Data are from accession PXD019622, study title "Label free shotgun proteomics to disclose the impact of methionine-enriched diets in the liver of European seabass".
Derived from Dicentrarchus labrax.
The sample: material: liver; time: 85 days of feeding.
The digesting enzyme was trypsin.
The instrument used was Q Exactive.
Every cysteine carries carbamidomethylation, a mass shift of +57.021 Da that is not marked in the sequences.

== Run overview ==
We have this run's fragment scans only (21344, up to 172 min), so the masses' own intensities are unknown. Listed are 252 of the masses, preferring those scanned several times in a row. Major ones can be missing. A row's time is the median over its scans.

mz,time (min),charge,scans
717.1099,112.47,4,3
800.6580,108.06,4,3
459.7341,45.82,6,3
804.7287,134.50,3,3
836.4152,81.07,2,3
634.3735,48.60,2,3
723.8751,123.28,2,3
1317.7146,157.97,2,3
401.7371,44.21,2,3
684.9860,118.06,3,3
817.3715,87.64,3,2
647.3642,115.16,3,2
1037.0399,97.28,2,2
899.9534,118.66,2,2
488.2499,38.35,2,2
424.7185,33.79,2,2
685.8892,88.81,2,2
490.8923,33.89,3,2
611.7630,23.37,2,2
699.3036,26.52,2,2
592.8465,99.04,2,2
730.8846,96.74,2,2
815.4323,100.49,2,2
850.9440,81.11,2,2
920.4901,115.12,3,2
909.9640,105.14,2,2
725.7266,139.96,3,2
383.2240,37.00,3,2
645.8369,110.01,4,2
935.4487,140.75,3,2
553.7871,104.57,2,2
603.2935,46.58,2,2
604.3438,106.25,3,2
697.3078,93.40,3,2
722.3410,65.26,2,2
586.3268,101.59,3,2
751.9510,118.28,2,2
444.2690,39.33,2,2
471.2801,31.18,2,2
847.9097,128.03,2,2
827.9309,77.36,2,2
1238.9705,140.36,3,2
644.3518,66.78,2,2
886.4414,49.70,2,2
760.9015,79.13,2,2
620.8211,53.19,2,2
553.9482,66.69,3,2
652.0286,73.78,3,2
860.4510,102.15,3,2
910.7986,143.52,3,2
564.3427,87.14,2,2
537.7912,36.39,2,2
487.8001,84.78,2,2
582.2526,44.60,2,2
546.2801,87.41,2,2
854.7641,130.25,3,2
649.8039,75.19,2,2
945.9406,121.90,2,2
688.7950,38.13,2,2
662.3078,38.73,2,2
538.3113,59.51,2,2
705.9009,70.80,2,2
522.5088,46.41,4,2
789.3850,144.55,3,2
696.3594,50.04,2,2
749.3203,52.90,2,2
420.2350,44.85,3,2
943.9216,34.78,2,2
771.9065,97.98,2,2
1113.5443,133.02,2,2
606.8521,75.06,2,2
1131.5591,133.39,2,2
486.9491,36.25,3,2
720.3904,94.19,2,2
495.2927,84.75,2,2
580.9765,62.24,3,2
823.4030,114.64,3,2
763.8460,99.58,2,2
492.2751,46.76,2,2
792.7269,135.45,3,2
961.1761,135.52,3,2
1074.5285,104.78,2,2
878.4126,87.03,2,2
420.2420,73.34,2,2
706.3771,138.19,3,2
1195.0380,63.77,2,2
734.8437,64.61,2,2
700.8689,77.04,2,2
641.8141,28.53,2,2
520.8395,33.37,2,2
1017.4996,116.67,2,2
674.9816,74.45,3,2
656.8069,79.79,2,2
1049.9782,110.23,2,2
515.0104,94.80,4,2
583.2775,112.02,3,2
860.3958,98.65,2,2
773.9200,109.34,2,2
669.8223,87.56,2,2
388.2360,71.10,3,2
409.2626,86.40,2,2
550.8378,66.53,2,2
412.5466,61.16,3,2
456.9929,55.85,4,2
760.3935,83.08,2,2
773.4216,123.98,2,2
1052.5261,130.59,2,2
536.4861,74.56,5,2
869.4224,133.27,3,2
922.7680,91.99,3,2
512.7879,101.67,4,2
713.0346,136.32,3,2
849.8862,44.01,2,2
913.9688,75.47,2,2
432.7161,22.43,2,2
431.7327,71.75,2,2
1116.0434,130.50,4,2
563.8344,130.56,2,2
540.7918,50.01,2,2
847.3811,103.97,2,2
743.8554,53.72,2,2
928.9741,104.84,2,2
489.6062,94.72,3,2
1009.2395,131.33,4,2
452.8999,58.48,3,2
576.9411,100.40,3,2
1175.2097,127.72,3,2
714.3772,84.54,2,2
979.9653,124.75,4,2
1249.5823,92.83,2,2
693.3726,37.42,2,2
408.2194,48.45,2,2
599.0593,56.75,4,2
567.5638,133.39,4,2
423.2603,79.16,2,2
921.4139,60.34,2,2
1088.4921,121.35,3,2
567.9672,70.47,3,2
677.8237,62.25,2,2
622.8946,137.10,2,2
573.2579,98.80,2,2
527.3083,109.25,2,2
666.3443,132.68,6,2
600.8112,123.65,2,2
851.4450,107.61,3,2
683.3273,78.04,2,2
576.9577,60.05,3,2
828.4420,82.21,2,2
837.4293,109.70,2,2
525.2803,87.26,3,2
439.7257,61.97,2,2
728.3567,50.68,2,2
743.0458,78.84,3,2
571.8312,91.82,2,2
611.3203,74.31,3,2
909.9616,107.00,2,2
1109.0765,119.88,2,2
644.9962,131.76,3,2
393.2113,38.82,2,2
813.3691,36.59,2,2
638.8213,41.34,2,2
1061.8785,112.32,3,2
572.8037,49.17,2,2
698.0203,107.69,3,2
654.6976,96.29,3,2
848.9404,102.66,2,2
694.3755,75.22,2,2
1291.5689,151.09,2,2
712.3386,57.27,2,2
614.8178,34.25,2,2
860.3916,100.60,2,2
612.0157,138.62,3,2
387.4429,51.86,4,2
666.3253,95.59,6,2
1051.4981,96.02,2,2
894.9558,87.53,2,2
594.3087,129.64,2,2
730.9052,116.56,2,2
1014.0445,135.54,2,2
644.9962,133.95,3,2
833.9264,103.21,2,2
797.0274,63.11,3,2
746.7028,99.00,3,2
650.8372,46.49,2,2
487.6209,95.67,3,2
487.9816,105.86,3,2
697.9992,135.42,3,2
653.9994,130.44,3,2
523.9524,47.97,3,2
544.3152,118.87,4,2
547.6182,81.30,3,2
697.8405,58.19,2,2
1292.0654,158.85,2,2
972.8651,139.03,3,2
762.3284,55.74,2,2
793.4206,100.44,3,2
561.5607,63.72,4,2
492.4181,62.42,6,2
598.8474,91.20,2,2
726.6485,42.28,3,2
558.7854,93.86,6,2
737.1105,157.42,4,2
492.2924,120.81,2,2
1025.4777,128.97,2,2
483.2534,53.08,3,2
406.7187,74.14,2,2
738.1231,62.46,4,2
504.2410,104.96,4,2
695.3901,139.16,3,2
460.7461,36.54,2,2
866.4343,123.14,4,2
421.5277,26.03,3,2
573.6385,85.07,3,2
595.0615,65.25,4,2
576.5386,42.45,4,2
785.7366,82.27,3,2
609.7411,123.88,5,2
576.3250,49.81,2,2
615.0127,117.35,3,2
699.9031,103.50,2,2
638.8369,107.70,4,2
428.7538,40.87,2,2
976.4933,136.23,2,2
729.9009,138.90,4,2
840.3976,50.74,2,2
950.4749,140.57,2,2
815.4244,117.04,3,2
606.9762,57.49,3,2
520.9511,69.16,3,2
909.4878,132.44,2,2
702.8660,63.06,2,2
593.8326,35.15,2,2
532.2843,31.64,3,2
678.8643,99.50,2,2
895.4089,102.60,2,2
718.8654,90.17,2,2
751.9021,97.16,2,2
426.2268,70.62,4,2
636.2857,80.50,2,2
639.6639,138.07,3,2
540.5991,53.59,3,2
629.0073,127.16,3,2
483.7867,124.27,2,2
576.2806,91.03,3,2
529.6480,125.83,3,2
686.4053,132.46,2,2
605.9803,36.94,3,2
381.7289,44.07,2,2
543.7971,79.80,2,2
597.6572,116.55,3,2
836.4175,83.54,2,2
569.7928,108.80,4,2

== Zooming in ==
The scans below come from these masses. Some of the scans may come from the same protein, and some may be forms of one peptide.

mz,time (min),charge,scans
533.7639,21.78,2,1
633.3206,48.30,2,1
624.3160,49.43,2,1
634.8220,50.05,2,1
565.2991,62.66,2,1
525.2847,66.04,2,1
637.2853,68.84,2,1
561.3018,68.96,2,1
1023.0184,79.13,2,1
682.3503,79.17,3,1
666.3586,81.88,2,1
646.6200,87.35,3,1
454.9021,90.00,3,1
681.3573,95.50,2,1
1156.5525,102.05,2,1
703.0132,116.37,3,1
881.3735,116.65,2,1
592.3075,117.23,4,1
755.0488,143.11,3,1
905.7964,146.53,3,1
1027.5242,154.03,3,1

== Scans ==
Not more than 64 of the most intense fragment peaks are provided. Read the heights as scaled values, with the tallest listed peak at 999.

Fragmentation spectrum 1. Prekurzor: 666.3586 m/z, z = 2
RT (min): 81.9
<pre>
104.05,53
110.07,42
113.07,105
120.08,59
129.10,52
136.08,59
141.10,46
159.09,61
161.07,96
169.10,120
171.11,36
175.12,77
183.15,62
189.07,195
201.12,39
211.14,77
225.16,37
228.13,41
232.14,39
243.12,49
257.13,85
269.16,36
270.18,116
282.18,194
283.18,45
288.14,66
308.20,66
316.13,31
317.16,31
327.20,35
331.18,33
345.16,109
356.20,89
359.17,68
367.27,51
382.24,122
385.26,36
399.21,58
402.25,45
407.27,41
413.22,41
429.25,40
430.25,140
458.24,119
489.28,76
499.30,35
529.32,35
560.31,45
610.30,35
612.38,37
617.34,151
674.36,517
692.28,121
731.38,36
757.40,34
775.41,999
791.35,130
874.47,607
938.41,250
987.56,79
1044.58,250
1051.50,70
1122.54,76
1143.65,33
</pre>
Putative IDs: unassigned
Several fragments fit a peptide of similar m/z: LPAIFVCENNR [z=2] - 175.12 -> y_1, 211.14 -> b_2, 282.18 -> b_3, 692.28 -> y_5, 791.35 -> y_6, 938.41 -> y_7, 1051.50 -> y_8, 1122.54 -> y_9

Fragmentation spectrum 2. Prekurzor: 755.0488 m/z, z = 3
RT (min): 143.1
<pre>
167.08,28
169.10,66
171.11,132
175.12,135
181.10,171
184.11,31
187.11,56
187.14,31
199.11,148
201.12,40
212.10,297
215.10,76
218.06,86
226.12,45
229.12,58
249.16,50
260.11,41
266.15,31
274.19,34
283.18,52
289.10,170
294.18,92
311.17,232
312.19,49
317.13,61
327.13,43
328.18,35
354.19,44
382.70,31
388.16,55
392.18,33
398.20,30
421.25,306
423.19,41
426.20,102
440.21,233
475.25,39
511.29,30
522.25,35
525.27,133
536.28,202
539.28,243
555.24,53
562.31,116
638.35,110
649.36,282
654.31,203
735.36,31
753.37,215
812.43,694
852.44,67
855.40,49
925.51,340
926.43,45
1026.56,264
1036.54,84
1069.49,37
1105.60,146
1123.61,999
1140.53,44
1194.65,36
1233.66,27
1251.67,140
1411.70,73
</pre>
Putative IDs:
  VDPNVEVVCGAPTIYLDFVR: secure
Protein: Triosephosphate isomerase (tpi1b, A0A8C4EEL3)
Peaks accounted for: 175.12 -> y_1, 274.19 -> y_2, 421.25 -> y_3, 536.28 -> y_4, 649.36 -> y_5, 812.43 -> y_6, 925.51 -> y_7, 1026.56 -> y_8, 1123.61 -> y_9, 562.31 -> y_9^2, 1194.65 -> y_10, 1251.67 -> y_11, 1411.70 -> y_12, 215.10 -> b_2, 426.20 -> b_4, 525.27 -> b_5, 654.31 -> b_6, 753.37 -> b_7, 852.44 -> b_8, 1069.49 -> b_10, 1140.53 -> b_11, 398.20 -> y_6-NH3^2, 1105.60 -> y_9-H2O, 1233.66 -> y_11-H2O, 735.36 -> b_7-H2O, 187.11 -> a_2, 169.10 -> internal AP, 171.11 -> internal PT-CO, 181.10 -> internal PT-H2O, 184.11 -> internal PN-CO, 199.11 -> internal PT, 201.12 -> internal VE-CO, 212.10 -> internal PN, 218.06 -> internal CG, 226.12 -> internal GAP, 229.12 -> internal VE, 260.11 -> internal VC, 289.10 -> internal CGA, 294.18 -> internal PTI-H2O, 311.17 -> internal PNV, 312.19 -> internal PTI, 317.13 -> internal VCG, 327.13 -> internal DPN, 328.18 -> internal VEV, 388.16 -> internal VCGA, 392.18 -> internal YLD, 440.21 -> internal PNVE, 475.25 -> internal PTIY, 539.28 -> internal PNVEV, 638.35 -> internal PNVEVV

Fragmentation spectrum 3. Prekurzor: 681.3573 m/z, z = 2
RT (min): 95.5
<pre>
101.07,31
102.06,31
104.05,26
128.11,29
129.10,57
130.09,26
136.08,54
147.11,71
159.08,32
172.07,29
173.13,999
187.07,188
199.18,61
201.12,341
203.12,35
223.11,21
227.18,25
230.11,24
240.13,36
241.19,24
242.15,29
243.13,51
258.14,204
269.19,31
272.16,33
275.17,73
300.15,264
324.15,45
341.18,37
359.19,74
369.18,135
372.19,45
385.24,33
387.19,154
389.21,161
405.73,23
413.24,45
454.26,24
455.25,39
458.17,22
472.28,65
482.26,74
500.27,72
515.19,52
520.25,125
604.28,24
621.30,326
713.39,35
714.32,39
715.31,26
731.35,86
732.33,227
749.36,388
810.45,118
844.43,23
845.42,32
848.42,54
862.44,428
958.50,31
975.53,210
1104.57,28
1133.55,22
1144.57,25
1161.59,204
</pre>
Putative IDs:
  SLGELIQTMNGAK: secure
Protein: Triosephosphate isomerase (tpi1b, A0A8C4EEL3)
Peaks accounted for: 147.11 -> y_1, 275.17 -> y_3, 389.21 -> y_4, 520.25 -> y_5, 621.30 -> y_6, 749.36 -> y_7, 862.44 -> y_8, 975.53 -> y_9, 1104.57 -> y_10, 1161.59 -> y_11, 201.12 -> b_2, 258.14 -> b_3, 387.19 -> b_4, 500.27 -> b_5, 1144.57 -> b_11, 129.10 -> y_1-H2O, 130.09 -> y_1-NH3, 372.19 -> y_4-NH3, 604.28 -> y_6-NH3, 731.35 -> y_7-H2O, 732.33 -> y_7-NH3, 844.43 -> y_8-H2O, 845.42 -> y_8-NH3, 958.50 -> y_9-NH3, 240.13 -> b_3-H2O, 369.18 -> b_4-H2O, 482.26 -> b_5-H2O, 173.13 -> a_2, 359.19 -> a_4, 472.28 -> a_5, 159.08 -> internal GE-CO, 172.07 -> internal NG, 187.07 -> internal GE, 199.18 -> internal LI-CO, 227.18 -> internal LI, 230.11 -> internal QT, 242.15 -> internal IQ, 243.13 -> internal EL, 300.15 -> internal LGE, 413.24 -> internal LGEL, 101.07 -> Imm-Q, 102.06 -> Imm-E, 104.05 -> Imm-M

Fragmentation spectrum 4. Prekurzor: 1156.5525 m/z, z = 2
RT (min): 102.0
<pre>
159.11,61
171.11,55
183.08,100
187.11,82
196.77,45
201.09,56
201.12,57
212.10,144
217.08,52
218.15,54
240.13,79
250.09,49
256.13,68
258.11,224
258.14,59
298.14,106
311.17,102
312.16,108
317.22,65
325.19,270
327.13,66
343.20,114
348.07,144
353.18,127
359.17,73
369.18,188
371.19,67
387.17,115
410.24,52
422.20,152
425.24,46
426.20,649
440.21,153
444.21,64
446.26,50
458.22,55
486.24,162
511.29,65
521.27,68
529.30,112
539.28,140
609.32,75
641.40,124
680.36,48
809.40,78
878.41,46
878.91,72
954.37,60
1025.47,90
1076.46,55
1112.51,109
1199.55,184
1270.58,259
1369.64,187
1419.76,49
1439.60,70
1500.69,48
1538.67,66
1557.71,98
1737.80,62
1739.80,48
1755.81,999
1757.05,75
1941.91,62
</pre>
Putative IDs:
  EAGISVPTGMVASSSEEAYEVAK: secure
Protein: Succinate--CoA ligase [ADP-forming] subunit beta, mitochondrial (SUCLA2, A0A8C4GYK2)
Peaks accounted for: 218.15 -> y_2, 317.22 -> y_3, 446.26 -> y_4, 609.32 -> y_5, 680.36 -> y_6, 809.40 -> y_7, 1025.47 -> y_9, 1112.51 -> y_10, 1199.55 -> y_11, 1270.58 -> y_12, 1369.64 -> y_13, 1500.69 -> y_14, 1557.71 -> y_15, 1755.81 -> y_17, 878.41 -> y_17^2, 1941.91 -> y_19, 201.09 -> b_2, 258.11 -> b_3, 371.19 -> b_4, 458.22 -> b_5, 201.12 -> y_2-NH3, 1737.80 -> y_17-H2O, 183.08 -> b_2-H2O, 353.18 -> b_4-H2O, 440.21 -> b_5-H2O, 539.28 -> b_6-H2O, 343.20 -> a_4, 159.11 -> internal SV-CO, 171.11 -> internal GI, 187.11 -> internal SV, 217.08 -> internal SE, 240.13 -> internal GIS-H2O, 256.13 -> internal PTG, 258.14 -> internal GIS, 359.17 -> internal GMVA, 387.17 -> internal PTGM, 486.24 -> internal PTGMV

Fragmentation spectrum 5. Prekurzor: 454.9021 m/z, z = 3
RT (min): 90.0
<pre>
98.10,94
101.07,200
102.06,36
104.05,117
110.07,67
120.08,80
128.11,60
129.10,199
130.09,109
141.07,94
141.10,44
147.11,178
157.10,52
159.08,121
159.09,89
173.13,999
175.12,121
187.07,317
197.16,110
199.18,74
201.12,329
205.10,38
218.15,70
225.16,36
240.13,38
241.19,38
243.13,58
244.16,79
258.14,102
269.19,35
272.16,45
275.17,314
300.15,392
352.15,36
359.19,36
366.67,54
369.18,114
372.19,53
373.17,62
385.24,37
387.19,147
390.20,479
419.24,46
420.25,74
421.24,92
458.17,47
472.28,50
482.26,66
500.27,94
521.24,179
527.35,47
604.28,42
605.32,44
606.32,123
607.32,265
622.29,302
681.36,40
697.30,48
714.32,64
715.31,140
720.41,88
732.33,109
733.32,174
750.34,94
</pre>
Against scan 3, the neutral mass is about 0.98 Da heavier. Recurring here: that scan's b_2, b_3, b_4, b_5, y_1 and y_3. Shifted by that mass: scan 3's y_4 to 390.20, y_5 to 521.24, y_6 to 622.29, y_7 to 750.34.
Putative IDs:
  SLGELIQTMN(+0.98)GAK: secure
Protein: Triosephosphate isomerase (tpi1b, A0A8C4EEL3)
Peaks accounted for: 147.11 -> y_1, 218.15 -> y_2, 275.17 -> y_3, 390.20 -> y_4, 521.24 -> y_5, 622.29 -> y_6, 750.34 -> y_7, 201.12 -> b_2, 258.14 -> b_3, 387.19 -> b_4, 500.27 -> b_5, 129.10 -> y_1-H2O, 130.09 -> y_1-NH3, 372.19 -> y_4-H2O, 373.17 -> y_4-NH3, 604.28 -> y_6-H2O, 732.33 -> y_7-H2O, 733.32 -> y_7-NH3, 366.67 -> y_7-H2O^2, 240.13 -> b_3-H2O, 369.18 -> b_4-H2O, 482.26 -> b_5-H2O, 173.13 -> a_2, 359.19 -> a_4, 472.28 -> a_5, 159.08 -> internal GE-CO, 187.07 -> internal GE, 243.13 -> internal EL, 300.15 -> internal LGE, 101.07 -> Imm-Q, 102.06 -> Imm-E, 104.05 -> Imm-M

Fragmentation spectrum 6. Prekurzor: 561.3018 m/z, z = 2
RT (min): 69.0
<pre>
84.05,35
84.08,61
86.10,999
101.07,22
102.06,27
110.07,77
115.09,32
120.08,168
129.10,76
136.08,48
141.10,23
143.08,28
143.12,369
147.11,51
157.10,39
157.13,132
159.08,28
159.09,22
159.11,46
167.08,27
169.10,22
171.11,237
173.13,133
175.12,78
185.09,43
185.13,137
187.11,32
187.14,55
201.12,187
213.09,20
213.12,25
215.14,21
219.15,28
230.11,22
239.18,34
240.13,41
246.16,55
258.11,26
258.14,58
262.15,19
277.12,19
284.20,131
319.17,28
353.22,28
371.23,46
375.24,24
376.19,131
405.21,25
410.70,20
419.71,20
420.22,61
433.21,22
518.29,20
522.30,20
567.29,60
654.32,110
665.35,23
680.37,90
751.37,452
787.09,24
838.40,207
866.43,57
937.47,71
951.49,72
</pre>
Putative IDs:
  GILSPSFTSGR: secure
Protein: unspecific monooxygenase (LOC127377913, A0A8C4GY36)
Peaks accounted for: 175.12 -> y_1, 319.17 -> y_3, 420.22 -> y_4, 567.29 -> y_5, 654.32 -> y_6, 751.37 -> y_7, 376.19 -> y_7^2, 838.40 -> y_8, 419.71 -> y_8^2, 951.49 -> y_9, 171.11 -> b_2, 284.20 -> b_3, 371.23 -> b_4, 410.70 -> y_8-H2O^2, 353.22 -> b_4-H2O, 143.12 -> a_2, 157.10 -> internal SP-CO, 167.08 -> internal SP-H2O, 173.13 -> internal LS-CO, 185.09 -> internal SP, 201.12 -> internal LS, 433.21 -> internal PSFT, 86.10 -> Imm-L/I, 120.08 -> Imm-F

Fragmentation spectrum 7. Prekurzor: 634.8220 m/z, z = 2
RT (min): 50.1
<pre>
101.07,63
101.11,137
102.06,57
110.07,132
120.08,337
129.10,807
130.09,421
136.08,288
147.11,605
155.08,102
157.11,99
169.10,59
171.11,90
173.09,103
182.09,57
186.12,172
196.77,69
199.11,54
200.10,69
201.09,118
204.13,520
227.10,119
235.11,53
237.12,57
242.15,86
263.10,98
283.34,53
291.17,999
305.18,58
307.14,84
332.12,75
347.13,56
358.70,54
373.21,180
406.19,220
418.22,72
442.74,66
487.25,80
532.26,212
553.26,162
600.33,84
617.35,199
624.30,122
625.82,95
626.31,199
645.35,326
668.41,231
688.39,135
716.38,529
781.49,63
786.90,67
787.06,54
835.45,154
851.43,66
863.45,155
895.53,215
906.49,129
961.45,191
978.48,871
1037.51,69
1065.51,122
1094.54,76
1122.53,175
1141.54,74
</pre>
Putative IDs:
  RGFGNIAFDSGK: secure
Protein: Fibrinogen beta chain (fgb, A0A8C4DSN1)
Peaks accounted for: 147.11 -> y_1, 204.13 -> y_2, 291.17 -> y_3, 406.19 -> y_4, 553.26 -> y_5, 624.30 -> y_6, 851.43 -> y_8, 418.22 -> b_4, 532.26 -> b_5, 645.35 -> b_6, 716.38 -> b_7, 358.70 -> b_7^2, 863.45 -> b_8, 978.48 -> b_9, 1065.51 -> b_10, 1122.53 -> b_11, 129.10 -> y_1-H2O, 130.09 -> y_1-NH3, 186.12 -> y_2-H2O, 1037.51 -> y_10-H2O, 961.45 -> b_9-NH3, 617.35 -> a_6, 688.39 -> a_7, 835.45 -> a_8, 1094.54 -> a_11, 625.82 -> precursor-H2O^2, 626.31 -> precursor-NH3^2, 235.11 -> internal FD-CO, 263.10 -> internal FD, 101.11 -> Imm-K, 120.08 -> Imm-F

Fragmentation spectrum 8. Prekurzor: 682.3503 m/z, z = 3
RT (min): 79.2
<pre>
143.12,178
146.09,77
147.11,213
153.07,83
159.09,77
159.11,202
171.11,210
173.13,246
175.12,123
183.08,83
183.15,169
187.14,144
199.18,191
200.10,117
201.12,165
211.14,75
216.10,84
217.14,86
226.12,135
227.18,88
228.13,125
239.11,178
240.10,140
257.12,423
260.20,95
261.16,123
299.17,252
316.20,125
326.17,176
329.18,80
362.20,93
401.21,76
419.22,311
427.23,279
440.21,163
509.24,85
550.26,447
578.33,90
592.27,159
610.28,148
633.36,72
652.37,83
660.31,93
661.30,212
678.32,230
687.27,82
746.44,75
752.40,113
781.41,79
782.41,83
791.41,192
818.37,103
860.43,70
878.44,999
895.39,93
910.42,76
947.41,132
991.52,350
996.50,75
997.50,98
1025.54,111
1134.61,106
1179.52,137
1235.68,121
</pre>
Putative IDs:
  VAQQPLDNSTISLQMGTNK: secure
Protein: Calponin (A0A8P4KNC0)
Peaks accounted for: 147.11 -> y_1, 261.16 -> y_2, 362.20 -> y_3, 419.22 -> y_4, 550.26 -> y_5, 678.32 -> y_6, 791.41 -> y_7, 878.44 -> y_8, 991.52 -> y_9, 171.11 -> b_2, 299.17 -> b_3, 427.23 -> b_4, 752.40 -> b_7, 401.21 -> y_4-H2O, 660.31 -> y_6-H2O, 661.30 -> y_6-NH3, 860.43 -> y_8-H2O, 143.12 -> a_2, 173.13 -> internal IS-CO, 183.15 -> internal PL-CO, 200.10 -> internal AQ, 201.12 -> internal IS, 211.14 -> internal PL, 216.10 -> internal TN, 226.12 -> internal QP, 257.12 -> internal QQ, 326.17 -> internal PLD, 329.18 -> internal SLQ, 440.21 -> internal PLDN

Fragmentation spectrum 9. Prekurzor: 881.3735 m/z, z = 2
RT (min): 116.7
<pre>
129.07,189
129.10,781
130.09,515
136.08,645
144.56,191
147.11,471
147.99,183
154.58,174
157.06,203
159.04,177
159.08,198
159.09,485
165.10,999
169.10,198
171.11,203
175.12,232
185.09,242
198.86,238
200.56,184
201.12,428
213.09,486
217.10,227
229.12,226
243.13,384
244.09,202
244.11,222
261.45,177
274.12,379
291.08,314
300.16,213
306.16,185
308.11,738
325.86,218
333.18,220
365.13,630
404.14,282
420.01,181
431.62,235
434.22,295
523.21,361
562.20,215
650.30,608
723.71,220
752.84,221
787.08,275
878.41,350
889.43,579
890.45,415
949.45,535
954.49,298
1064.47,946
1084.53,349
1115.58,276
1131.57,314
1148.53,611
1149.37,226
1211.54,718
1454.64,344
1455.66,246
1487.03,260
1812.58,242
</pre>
Putative IDs: none found

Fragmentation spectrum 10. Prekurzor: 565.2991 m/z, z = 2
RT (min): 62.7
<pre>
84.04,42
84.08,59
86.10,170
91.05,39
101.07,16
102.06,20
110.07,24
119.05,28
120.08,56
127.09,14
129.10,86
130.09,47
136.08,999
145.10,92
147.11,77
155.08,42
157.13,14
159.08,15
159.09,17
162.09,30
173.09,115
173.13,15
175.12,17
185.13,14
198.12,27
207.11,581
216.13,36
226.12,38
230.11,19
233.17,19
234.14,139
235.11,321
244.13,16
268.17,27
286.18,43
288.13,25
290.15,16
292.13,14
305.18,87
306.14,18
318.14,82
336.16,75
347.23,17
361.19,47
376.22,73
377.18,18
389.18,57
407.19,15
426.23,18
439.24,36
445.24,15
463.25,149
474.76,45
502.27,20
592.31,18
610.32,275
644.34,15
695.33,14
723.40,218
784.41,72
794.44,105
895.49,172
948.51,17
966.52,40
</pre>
Putative IDs:
  LYGSVFTGASK: secure
Protein: Teashirt zinc finger homeobox 1 (LOC127367146, A0A8P4G430)
Peaks accounted for: 147.11 -> y_1, 234.14 -> y_2, 305.18 -> y_3, 463.25 -> y_5, 610.32 -> y_6, 129.10 -> y_1-H2O, 130.09 -> y_1-NH3, 216.13 -> y_2-H2O, 445.24 -> y_5-H2O, 592.31 -> y_6-H2O, 502.27 -> b_5-H2O, 159.08 -> internal TG, 226.12 -> internal GSV-H2O, 230.11 -> internal TGA, 244.13 -> internal GSV, 288.13 -> internal FTG-H2O, 306.14 -> internal FTG, 377.18 -> internal FTGA, 407.19 -> internal YGSV, 84.08 -> Imm-K-NH3, 86.10 -> Imm-L/I, 120.08 -> Imm-F, 136.08 -> Imm-Y

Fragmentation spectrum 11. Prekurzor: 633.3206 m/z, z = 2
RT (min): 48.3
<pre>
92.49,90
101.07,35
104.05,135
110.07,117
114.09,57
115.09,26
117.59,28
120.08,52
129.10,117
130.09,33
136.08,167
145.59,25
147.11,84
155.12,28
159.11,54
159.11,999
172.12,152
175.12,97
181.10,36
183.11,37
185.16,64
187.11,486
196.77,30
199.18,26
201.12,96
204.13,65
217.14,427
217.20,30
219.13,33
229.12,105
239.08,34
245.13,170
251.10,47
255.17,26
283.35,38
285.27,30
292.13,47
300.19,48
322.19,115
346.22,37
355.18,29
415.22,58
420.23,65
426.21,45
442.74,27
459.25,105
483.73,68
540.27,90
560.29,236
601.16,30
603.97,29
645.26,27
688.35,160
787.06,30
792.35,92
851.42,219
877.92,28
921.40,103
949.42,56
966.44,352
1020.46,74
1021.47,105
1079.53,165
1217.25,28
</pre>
Putative IDs: none found

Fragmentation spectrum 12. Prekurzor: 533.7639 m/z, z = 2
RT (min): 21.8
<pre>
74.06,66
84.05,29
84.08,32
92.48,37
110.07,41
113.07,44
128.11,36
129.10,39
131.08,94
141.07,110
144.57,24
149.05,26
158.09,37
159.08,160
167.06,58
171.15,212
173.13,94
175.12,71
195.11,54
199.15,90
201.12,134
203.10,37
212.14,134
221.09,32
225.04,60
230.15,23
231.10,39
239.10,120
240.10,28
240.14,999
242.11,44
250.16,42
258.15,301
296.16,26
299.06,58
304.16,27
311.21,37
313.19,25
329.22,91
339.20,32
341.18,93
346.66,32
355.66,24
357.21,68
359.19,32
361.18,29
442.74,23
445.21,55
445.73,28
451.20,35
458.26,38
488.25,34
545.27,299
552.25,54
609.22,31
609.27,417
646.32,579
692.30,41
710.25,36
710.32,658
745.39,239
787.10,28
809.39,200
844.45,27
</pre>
Putative IDs:
  GTVVTGTM(+15.99)ER: secure
Protein: Elongation factor Tu (tufm, A0A8P4GFF2)
Peaks accounted for: 175.12 -> y_1, 304.16 -> y_2, 451.20 -> y_3, 552.25 -> y_4, 609.27 -> y_5, 710.32 -> y_6, 355.66 -> y_6^2, 809.39 -> y_7, 159.08 -> b_2, 258.15 -> b_3, 357.21 -> b_4, 458.26 -> b_5, 158.09 -> y_1-NH3, 488.25 -> y_4-CH4SO, 545.27 -> y_5-CH4SO, 646.32 -> y_6-CH4SO, 692.30 -> y_6-H2O, 346.66 -> y_6-H2O^2, 745.39 -> y_7-CH4SO, 844.45 -> y_8-CH4SO, 445.73 -> y_8-H2O^2, 141.07 -> b_2-H2O, 240.14 -> b_3-H2O, 339.20 -> b_4-H2O, 131.08 -> a_2, 230.15 -> a_3, 329.22 -> a_4, 171.15 -> internal VV-CO, 173.13 -> internal TV-CO, 199.15 -> internal VV, 201.12 -> internal TV, 359.19 -> internal VTGT, 74.06 -> Imm-T, 84.05 -> Imm-E-H2O

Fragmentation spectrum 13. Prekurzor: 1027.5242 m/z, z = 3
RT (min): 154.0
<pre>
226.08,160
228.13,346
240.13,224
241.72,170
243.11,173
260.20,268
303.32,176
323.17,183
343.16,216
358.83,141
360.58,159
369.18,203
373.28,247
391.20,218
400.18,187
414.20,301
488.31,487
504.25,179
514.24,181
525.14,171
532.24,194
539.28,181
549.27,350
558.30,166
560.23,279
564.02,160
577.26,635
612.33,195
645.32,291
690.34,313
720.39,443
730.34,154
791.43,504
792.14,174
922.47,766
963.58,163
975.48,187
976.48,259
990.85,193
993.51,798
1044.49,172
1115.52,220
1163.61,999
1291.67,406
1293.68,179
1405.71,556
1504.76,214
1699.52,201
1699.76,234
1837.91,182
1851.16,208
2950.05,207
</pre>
Putative IDs:
  ADLNYIGLDGTIGCLVNGAGLAMATMDIIK: secure
Protein: Succinate--CoA ligase [ADP-forming] subunit beta, mitochondrial (SUCLA2, A0A8C4GYK2)
Peaks accounted for: 260.20 -> y_2, 373.28 -> y_3, 488.31 -> y_4, 720.39 -> y_6, 791.43 -> y_7, 922.47 -> y_8, 993.51 -> y_9, 1163.61 -> y_11, 1291.67 -> y_13, 1405.71 -> y_14, 414.20 -> b_4, 577.26 -> b_5, 690.34 -> b_6, 975.48 -> b_9, 976.48 -> y_9-NH3, 560.23 -> b_5-NH3, 730.34 -> b_7-NH3, 1115.52 -> b_11-H2O, 549.27 -> a_5, 228.13 -> internal LN, 243.11 -> internal NGA, 343.16 -> internal DLN, 391.20 -> internal LNY

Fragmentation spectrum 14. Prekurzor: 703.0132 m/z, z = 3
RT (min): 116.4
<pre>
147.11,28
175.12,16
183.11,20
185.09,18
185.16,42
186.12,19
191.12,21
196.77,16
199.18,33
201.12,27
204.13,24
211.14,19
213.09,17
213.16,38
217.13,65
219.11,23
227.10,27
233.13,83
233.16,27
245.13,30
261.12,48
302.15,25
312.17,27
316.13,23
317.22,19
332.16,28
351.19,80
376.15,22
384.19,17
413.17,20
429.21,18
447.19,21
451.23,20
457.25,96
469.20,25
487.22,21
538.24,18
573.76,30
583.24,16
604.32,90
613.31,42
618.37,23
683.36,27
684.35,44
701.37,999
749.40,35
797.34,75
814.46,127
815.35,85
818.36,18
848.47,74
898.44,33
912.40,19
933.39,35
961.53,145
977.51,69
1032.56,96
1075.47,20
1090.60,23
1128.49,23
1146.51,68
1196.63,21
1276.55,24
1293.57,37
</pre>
Putative IDs:
  ENKDNVDPYAFLPFGAGPR: secure
Protein: unspecific monooxygenase (LOC127377913, A0A8C4GY36)
Peaks accounted for: 175.12 -> y_1, 457.25 -> y_5, 604.32 -> y_6, 701.37 -> y_7, 351.19 -> y_7^2, 814.46 -> y_8, 961.53 -> y_9, 1032.56 -> y_10, 487.22 -> b_4, 815.35 -> b_7, 912.40 -> b_8, 1075.47 -> b_9, 538.24 -> b_9^2, 1146.51 -> b_10, 573.76 -> b_10^2, 1293.57 -> b_11, 312.17 -> y_3-NH3, 684.35 -> y_7-NH3, 469.20 -> b_4-H2O, 583.24 -> b_5-H2O, 797.34 -> b_7-H2O, 1128.49 -> b_10-H2O, 1276.55 -> b_11-NH3, 185.09 -> internal DP-CO, 191.12 -> internal AF-CO, 211.14 -> internal LP, 213.09 -> internal DP, 217.13 -> internal PF-CO, 219.11 -> internal AF, 233.13 -> internal PY-CO, 245.13 -> internal PF, 261.12 -> internal PY, 302.15 -> internal PFG, 332.16 -> internal PYA, 376.15 -> internal DPY, 447.19 -> internal DPYA

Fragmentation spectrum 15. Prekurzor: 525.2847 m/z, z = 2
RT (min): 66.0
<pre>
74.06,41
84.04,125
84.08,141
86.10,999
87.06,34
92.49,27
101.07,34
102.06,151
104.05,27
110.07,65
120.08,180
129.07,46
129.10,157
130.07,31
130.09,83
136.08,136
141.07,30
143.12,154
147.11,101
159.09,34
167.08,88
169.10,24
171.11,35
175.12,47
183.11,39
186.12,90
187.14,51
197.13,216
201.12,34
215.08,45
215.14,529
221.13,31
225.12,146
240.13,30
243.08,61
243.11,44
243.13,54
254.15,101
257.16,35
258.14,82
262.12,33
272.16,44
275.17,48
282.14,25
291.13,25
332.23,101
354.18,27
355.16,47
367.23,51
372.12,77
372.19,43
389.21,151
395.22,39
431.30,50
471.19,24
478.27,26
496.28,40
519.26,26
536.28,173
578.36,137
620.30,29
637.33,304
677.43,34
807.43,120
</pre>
Putative IDs:
  ELGLTFNQK: secure
Protein: Non-selective voltage-gated ion channel VDAC3 (A0A8P4JWA1)
Peaks accounted for: 147.11 -> y_1, 275.17 -> y_2, 389.21 -> y_3, 536.28 -> y_4, 637.33 -> y_5, 807.43 -> y_7, 243.13 -> b_2, 129.10 -> y_1-H2O, 130.09 -> y_1-NH3, 257.16 -> y_2-H2O, 258.14 -> y_2-NH3, 372.19 -> y_3-NH3, 519.26 -> y_4-NH3, 620.30 -> y_5-NH3, 395.22 -> y_7-H2O^2, 225.12 -> b_2-H2O, 282.14 -> b_3-H2O, 496.28 -> b_5-H2O, 102.06 -> a_1, 215.14 -> a_2, 272.16 -> a_3, 143.12 -> internal LG-CO, 171.11 -> internal LG, 243.11 -> internal NQ, 262.12 -> internal FN, 74.06 -> Imm-T, 84.04 -> Imm-E-H2O, 84.08 -> Imm-K-NH3, 86.10 -> Imm-L/I, 87.06 -> Imm-N, 101.07 -> Imm-Q, 120.08 -> Imm-F

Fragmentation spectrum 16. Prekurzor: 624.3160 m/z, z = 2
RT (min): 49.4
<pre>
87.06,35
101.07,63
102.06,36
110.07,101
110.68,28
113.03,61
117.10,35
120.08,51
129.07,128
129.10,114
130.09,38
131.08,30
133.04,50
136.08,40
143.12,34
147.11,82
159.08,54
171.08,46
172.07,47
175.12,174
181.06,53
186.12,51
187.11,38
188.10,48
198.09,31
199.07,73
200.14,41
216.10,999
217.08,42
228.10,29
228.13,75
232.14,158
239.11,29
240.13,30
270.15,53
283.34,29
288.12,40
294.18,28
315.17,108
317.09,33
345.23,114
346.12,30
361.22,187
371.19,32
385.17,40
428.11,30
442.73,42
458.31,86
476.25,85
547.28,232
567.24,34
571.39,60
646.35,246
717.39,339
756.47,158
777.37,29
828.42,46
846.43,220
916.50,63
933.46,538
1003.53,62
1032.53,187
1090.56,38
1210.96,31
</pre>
Putative IDs:
  TNVSEAVAN(+0.98)SVR: secure
Protein: Triosephosphate isomerase (tpi1b, A0A8C4EEL3)
Peaks accounted for: 175.12 -> y_1, 361.22 -> y_3, 476.25 -> y_4, 547.28 -> y_5, 646.35 -> y_6, 717.39 -> y_7, 846.43 -> y_8, 933.46 -> y_9, 1032.53 -> y_10, 216.10 -> b_2, 315.17 -> b_3, 828.42 -> y_8-H2O, 198.09 -> b_2-H2O, 199.07 -> b_2-NH3, 385.17 -> b_4-NH3, 188.10 -> a_2, 187.11 -> internal VS, 217.08 -> internal SE, 288.12 -> internal SEA, 371.19 -> internal EAVA, 87.06 -> Imm-N, 102.06 -> Imm-E

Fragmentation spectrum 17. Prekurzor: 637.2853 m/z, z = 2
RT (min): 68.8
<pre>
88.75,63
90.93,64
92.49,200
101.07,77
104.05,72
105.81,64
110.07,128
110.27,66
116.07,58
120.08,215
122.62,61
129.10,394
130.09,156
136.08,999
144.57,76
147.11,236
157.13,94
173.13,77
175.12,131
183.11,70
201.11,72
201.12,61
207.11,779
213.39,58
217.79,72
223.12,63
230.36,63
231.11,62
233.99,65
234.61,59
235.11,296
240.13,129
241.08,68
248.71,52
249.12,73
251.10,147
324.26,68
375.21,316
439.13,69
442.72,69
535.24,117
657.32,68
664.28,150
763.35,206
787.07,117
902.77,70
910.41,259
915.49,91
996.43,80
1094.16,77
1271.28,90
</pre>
Putative IDs:
  AYEFVECPMK: secure
Protein: Holocytochrome c-type synthase (LOC127369177, A0A8P4K4W3)
Peaks accounted for: 147.11 -> y_1, 375.21 -> y_3, 535.24 -> y_4, 664.28 -> y_5, 763.35 -> y_6, 910.41 -> y_7, 235.11 -> b_2, 129.10 -> y_1-H2O, 130.09 -> y_1-NH3, 207.11 -> a_2, 104.05 -> Imm-M, 120.08 -> Imm-F, 136.08 -> Imm-Y

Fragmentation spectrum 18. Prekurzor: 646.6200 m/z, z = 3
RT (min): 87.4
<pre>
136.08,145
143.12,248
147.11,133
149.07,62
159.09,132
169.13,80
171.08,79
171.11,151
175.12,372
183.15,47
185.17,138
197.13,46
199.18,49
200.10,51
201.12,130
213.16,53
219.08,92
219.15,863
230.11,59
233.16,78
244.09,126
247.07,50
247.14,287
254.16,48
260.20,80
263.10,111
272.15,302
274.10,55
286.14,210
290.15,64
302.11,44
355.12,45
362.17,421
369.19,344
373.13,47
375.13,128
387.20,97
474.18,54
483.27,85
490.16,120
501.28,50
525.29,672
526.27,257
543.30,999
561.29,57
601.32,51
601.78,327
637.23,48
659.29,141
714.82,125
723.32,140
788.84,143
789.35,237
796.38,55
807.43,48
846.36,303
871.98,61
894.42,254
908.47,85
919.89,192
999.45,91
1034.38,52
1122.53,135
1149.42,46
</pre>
Putative IDs:
  VFDMQDWTQEDPRDR: secure
Protein: Succinate--CoA ligase [ADP-forming] subunit beta, mitochondrial (SUCLA2, A0A8C4GYK2)
Peaks accounted for: 175.12 -> y_1, 290.15 -> y_2, 543.30 -> y_4, 272.15 -> y_4^2, 601.78 -> y_9^2, 659.29 -> y_10^2, 723.32 -> y_11^2, 788.84 -> y_12^2, 846.36 -> y_13^2, 919.89 -> y_14^2, 247.14 -> b_2, 362.17 -> b_3, 525.29 -> y_4-H2O, 526.27 -> y_4-NH3, 999.45 -> y_8-NH3, 219.15 -> a_2, 219.08 -> internal DM-CO, 230.11 -> internal TQ, 244.09 -> internal QD, 247.07 -> internal DM, 254.16 -> internal PR, 263.10 -> internal FD, 302.11 -> internal DW, 355.12 -> internal QED-H2O, 369.19 -> internal DPR, 373.13 -> internal QED, 375.13 -> internal DMQ, 474.18 -> internal TQED, 490.16 -> internal DMQD, 159.09 -> Imm-W, 789.35 -> y_12^2 M+1

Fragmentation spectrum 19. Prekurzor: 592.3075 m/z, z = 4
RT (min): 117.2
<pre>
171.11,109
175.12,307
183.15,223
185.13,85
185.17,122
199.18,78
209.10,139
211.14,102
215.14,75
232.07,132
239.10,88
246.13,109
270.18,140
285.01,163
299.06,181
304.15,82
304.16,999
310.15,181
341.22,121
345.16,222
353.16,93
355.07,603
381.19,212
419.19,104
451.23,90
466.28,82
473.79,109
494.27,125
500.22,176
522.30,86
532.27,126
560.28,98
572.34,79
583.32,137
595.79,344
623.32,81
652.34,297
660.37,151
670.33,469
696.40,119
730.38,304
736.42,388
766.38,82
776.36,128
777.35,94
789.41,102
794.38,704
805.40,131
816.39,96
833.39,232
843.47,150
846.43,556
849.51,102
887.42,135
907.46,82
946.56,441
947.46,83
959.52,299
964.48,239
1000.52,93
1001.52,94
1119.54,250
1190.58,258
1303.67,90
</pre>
Putative IDs:
  TAHALENGLGVIACIGEKLDER: secure
Protein: Triosephosphate isomerase (tpi1b, A0A8C4EEL3)
Peaks accounted for: 175.12 -> y_1, 304.16 -> y_2, 419.19 -> y_3, 532.27 -> y_4, 660.37 -> y_5, 789.41 -> y_6, 846.43 -> y_7, 959.52 -> y_8, 1119.54 -> y_9, 560.28 -> y_9^2, 1190.58 -> y_10, 595.79 -> y_10^2, 1303.67 -> y_11, 652.34 -> y_11^2, 730.38 -> y_13^2, 310.15 -> b_3, 381.19 -> b_4, 494.27 -> b_5, 623.32 -> b_6, 794.38 -> b_8, 907.46 -> b_9, 964.48 -> b_10, 776.36 -> b_8-H2O, 777.35 -> b_8-NH3, 947.46 -> b_10-NH3, 466.28 -> a_5, 171.11 -> internal GL, 185.13 -> internal AL, 209.10 -> internal AH, 232.07 -> internal AC, 270.18 -> internal LGV, 341.22 -> internal GVIA, 345.16 -> internal IAC, 451.23 -> internal HALE

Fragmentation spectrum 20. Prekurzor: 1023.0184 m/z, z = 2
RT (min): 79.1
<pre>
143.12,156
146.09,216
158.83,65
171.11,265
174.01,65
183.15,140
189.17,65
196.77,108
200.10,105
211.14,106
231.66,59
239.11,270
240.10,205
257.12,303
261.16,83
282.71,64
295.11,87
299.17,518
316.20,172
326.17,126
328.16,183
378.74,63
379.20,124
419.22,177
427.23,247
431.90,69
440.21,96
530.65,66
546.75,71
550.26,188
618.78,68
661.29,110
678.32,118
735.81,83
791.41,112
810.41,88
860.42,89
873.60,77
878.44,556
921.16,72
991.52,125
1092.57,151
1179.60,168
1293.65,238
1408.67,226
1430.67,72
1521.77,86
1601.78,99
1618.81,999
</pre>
Same neutral mass as scan 8, in a different charge state and at about the same time. Recurring here: that scan's b_4, y_2, y_4, y_5, y_6, y_7, y_8 and y_9.
Putative IDs:
  VAQQPLDNSTISLQMGTNK: secure
Protein: Calponin (A0A8P4KNC0)
Peaks accounted for: 261.16 -> y_2, 419.22 -> y_4, 550.26 -> y_5, 678.32 -> y_6, 791.41 -> y_7, 878.44 -> y_8, 991.52 -> y_9, 1092.57 -> y_10, 1179.60 -> y_11, 1293.65 -> y_12, 1408.67 -> y_13, 1521.77 -> y_14, 1618.81 -> y_15, 171.11 -> b_2, 299.17 -> b_3, 427.23 -> b_4, 661.29 -> y_6-NH3, 860.42 -> y_8-H2O, 1601.78 -> y_15-NH3, 143.12 -> a_2, 183.15 -> internal PL-CO, 200.10 -> internal AQ, 211.14 -> internal PL, 257.12 -> internal QQ, 326.17 -> internal PLD, 328.16 -> internal AQQ, 440.21 -> internal PLDN

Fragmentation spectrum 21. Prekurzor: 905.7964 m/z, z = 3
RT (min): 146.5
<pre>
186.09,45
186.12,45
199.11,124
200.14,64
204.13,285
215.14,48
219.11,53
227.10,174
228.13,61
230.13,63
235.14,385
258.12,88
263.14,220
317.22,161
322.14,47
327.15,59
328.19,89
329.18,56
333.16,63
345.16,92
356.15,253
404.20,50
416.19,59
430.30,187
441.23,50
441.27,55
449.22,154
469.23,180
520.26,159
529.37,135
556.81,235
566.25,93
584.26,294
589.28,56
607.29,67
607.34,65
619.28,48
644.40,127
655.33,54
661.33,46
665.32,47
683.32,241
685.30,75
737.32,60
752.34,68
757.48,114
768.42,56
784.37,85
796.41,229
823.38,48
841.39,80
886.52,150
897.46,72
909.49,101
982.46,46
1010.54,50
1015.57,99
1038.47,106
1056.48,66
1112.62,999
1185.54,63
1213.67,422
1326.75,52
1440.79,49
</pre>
Putative IDs:
  YVWASYAGGTFANITPEEIDVLIGK picked at isotope +1: secure
Protein: Profilin (LOC127349888, A0A8C4E2W3)
Peaks accounted for: 204.13 -> y_2, 317.22 -> y_3, 430.30 -> y_4, 529.37 -> y_5, 644.40 -> y_6, 757.48 -> y_7, 886.52 -> y_8, 1015.57 -> y_9, 1112.62 -> y_10, 556.81 -> y_10^2, 1213.67 -> y_11, 607.34 -> y_11^2, 1326.75 -> y_12, 1440.79 -> y_13, 263.14 -> b_2, 449.22 -> b_3, 520.26 -> b_4, 607.29 -> b_5, 841.39 -> b_7, 1056.48 -> b_10, 186.12 -> y_2-H2O, 589.28 -> b_5-H2O, 752.34 -> b_6-H2O, 823.38 -> b_7-H2O, 1038.47 -> b_10-H2O, 1185.54 -> b_11-H2O, 235.14 -> a_2, 186.09 -> internal AN, 199.11 -> internal TP, 200.14 -> internal NI-CO, 215.14 -> internal IT, 219.11 -> internal FA, 227.10 -> internal PE, 228.13 -> internal NI, 230.13 -> internal WA-CO, 258.12 -> internal WA, 322.14 -> internal ASY, 327.15 -> internal WAS-H2O, 328.19 -> internal IDV, 329.18 -> internal NIT, 333.16 -> internal FAN, 345.16 -> internal WAS, 356.15 -> internal PEE, 441.23 -> internal ITPE, 441.27 -> internal IDVL, 469.23 -> internal PEEI, 584.26 -> internal PEEID, 683.32 -> internal PEEIDV

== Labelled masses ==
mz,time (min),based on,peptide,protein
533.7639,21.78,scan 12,GTVVTGTM(+15.99)ER,tufm
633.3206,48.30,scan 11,no label,-
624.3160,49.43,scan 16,TNVSEAVAN(+0.98)SVR,tpi1b
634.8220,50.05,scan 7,RGFGNIAFDSGK,fgb
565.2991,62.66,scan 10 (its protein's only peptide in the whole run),LYGSVFTGASK,Teashirt zinc finger homeobox 1 (A0A8P4G430) (rests on one peptide)
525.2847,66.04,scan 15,ELGLTFNQK,Non-selective voltage-gated ion channel VDAC3 (A0A8P4JWA1)
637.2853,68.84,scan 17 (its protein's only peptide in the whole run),AYEFVECPMK,Holocytochrome c-type synthase (A0A8P4K4W3) (rests on one peptide)
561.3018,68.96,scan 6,GILSPSFTSGR,unspecific monooxygenase (A0A8C4GY36)
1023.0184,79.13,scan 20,VAQQPLDNSTISLQMGTNK,Calponin (A0A8P4KNC0)
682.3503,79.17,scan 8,VAQQPLDNSTISLQMGTNK,Calponin (A0A8P4KNC0)
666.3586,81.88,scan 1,no label,-
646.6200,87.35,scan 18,VFDMQDWTQEDPRDR,SUCLA2
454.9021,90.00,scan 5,SLGELIQTMN(+0.98)GAK,tpi1b
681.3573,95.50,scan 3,SLGELIQTMNGAK,tpi1b
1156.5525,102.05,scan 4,EAGISVPTGMVASSSEEAYEVAK,SUCLA2
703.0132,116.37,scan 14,ENKDNVDPYAFLPFGAGPR,unspecific monooxygenase (A0A8C4GY36)
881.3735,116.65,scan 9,no label,-
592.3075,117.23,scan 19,TAHALENGLGVIACIGEKLDER,tpi1b
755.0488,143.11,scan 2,VDPNVEVVCGAPTIYLDFVR,tpi1b
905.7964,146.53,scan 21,YVWASYAGGTFANITPEEIDVLIGK picked at isotope +1,Profilin (A0A8C4E2W3)
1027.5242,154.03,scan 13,ADLNYIGLDGTIGCLVNGAGLAMATMDIIK,SUCLA2

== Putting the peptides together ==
- Scans 2, 3, 5, 16 and 19: 4 peptides of Triosephosphate isomerase (tpi1b, A0A8C4EEL3). These scans cover residues 19-51, 112-133 and 193-204 of its 247 residues.
- Scans 4, 13 and 18: 3 peptides of Succinate--CoA ligase [ADP-forming] subunit beta, mitochondrial (SUCLA2, A0A8C4GYK2). These scans cover residues 33-55, 255-269 and 274-303 of its 430 residues.
- Scans 6 and 14: 2 peptides of unspecific monooxygenase (LOC127377913, A0A8C4GY36). These scans cover residues 134-144 and 434-452 of its 517 residues.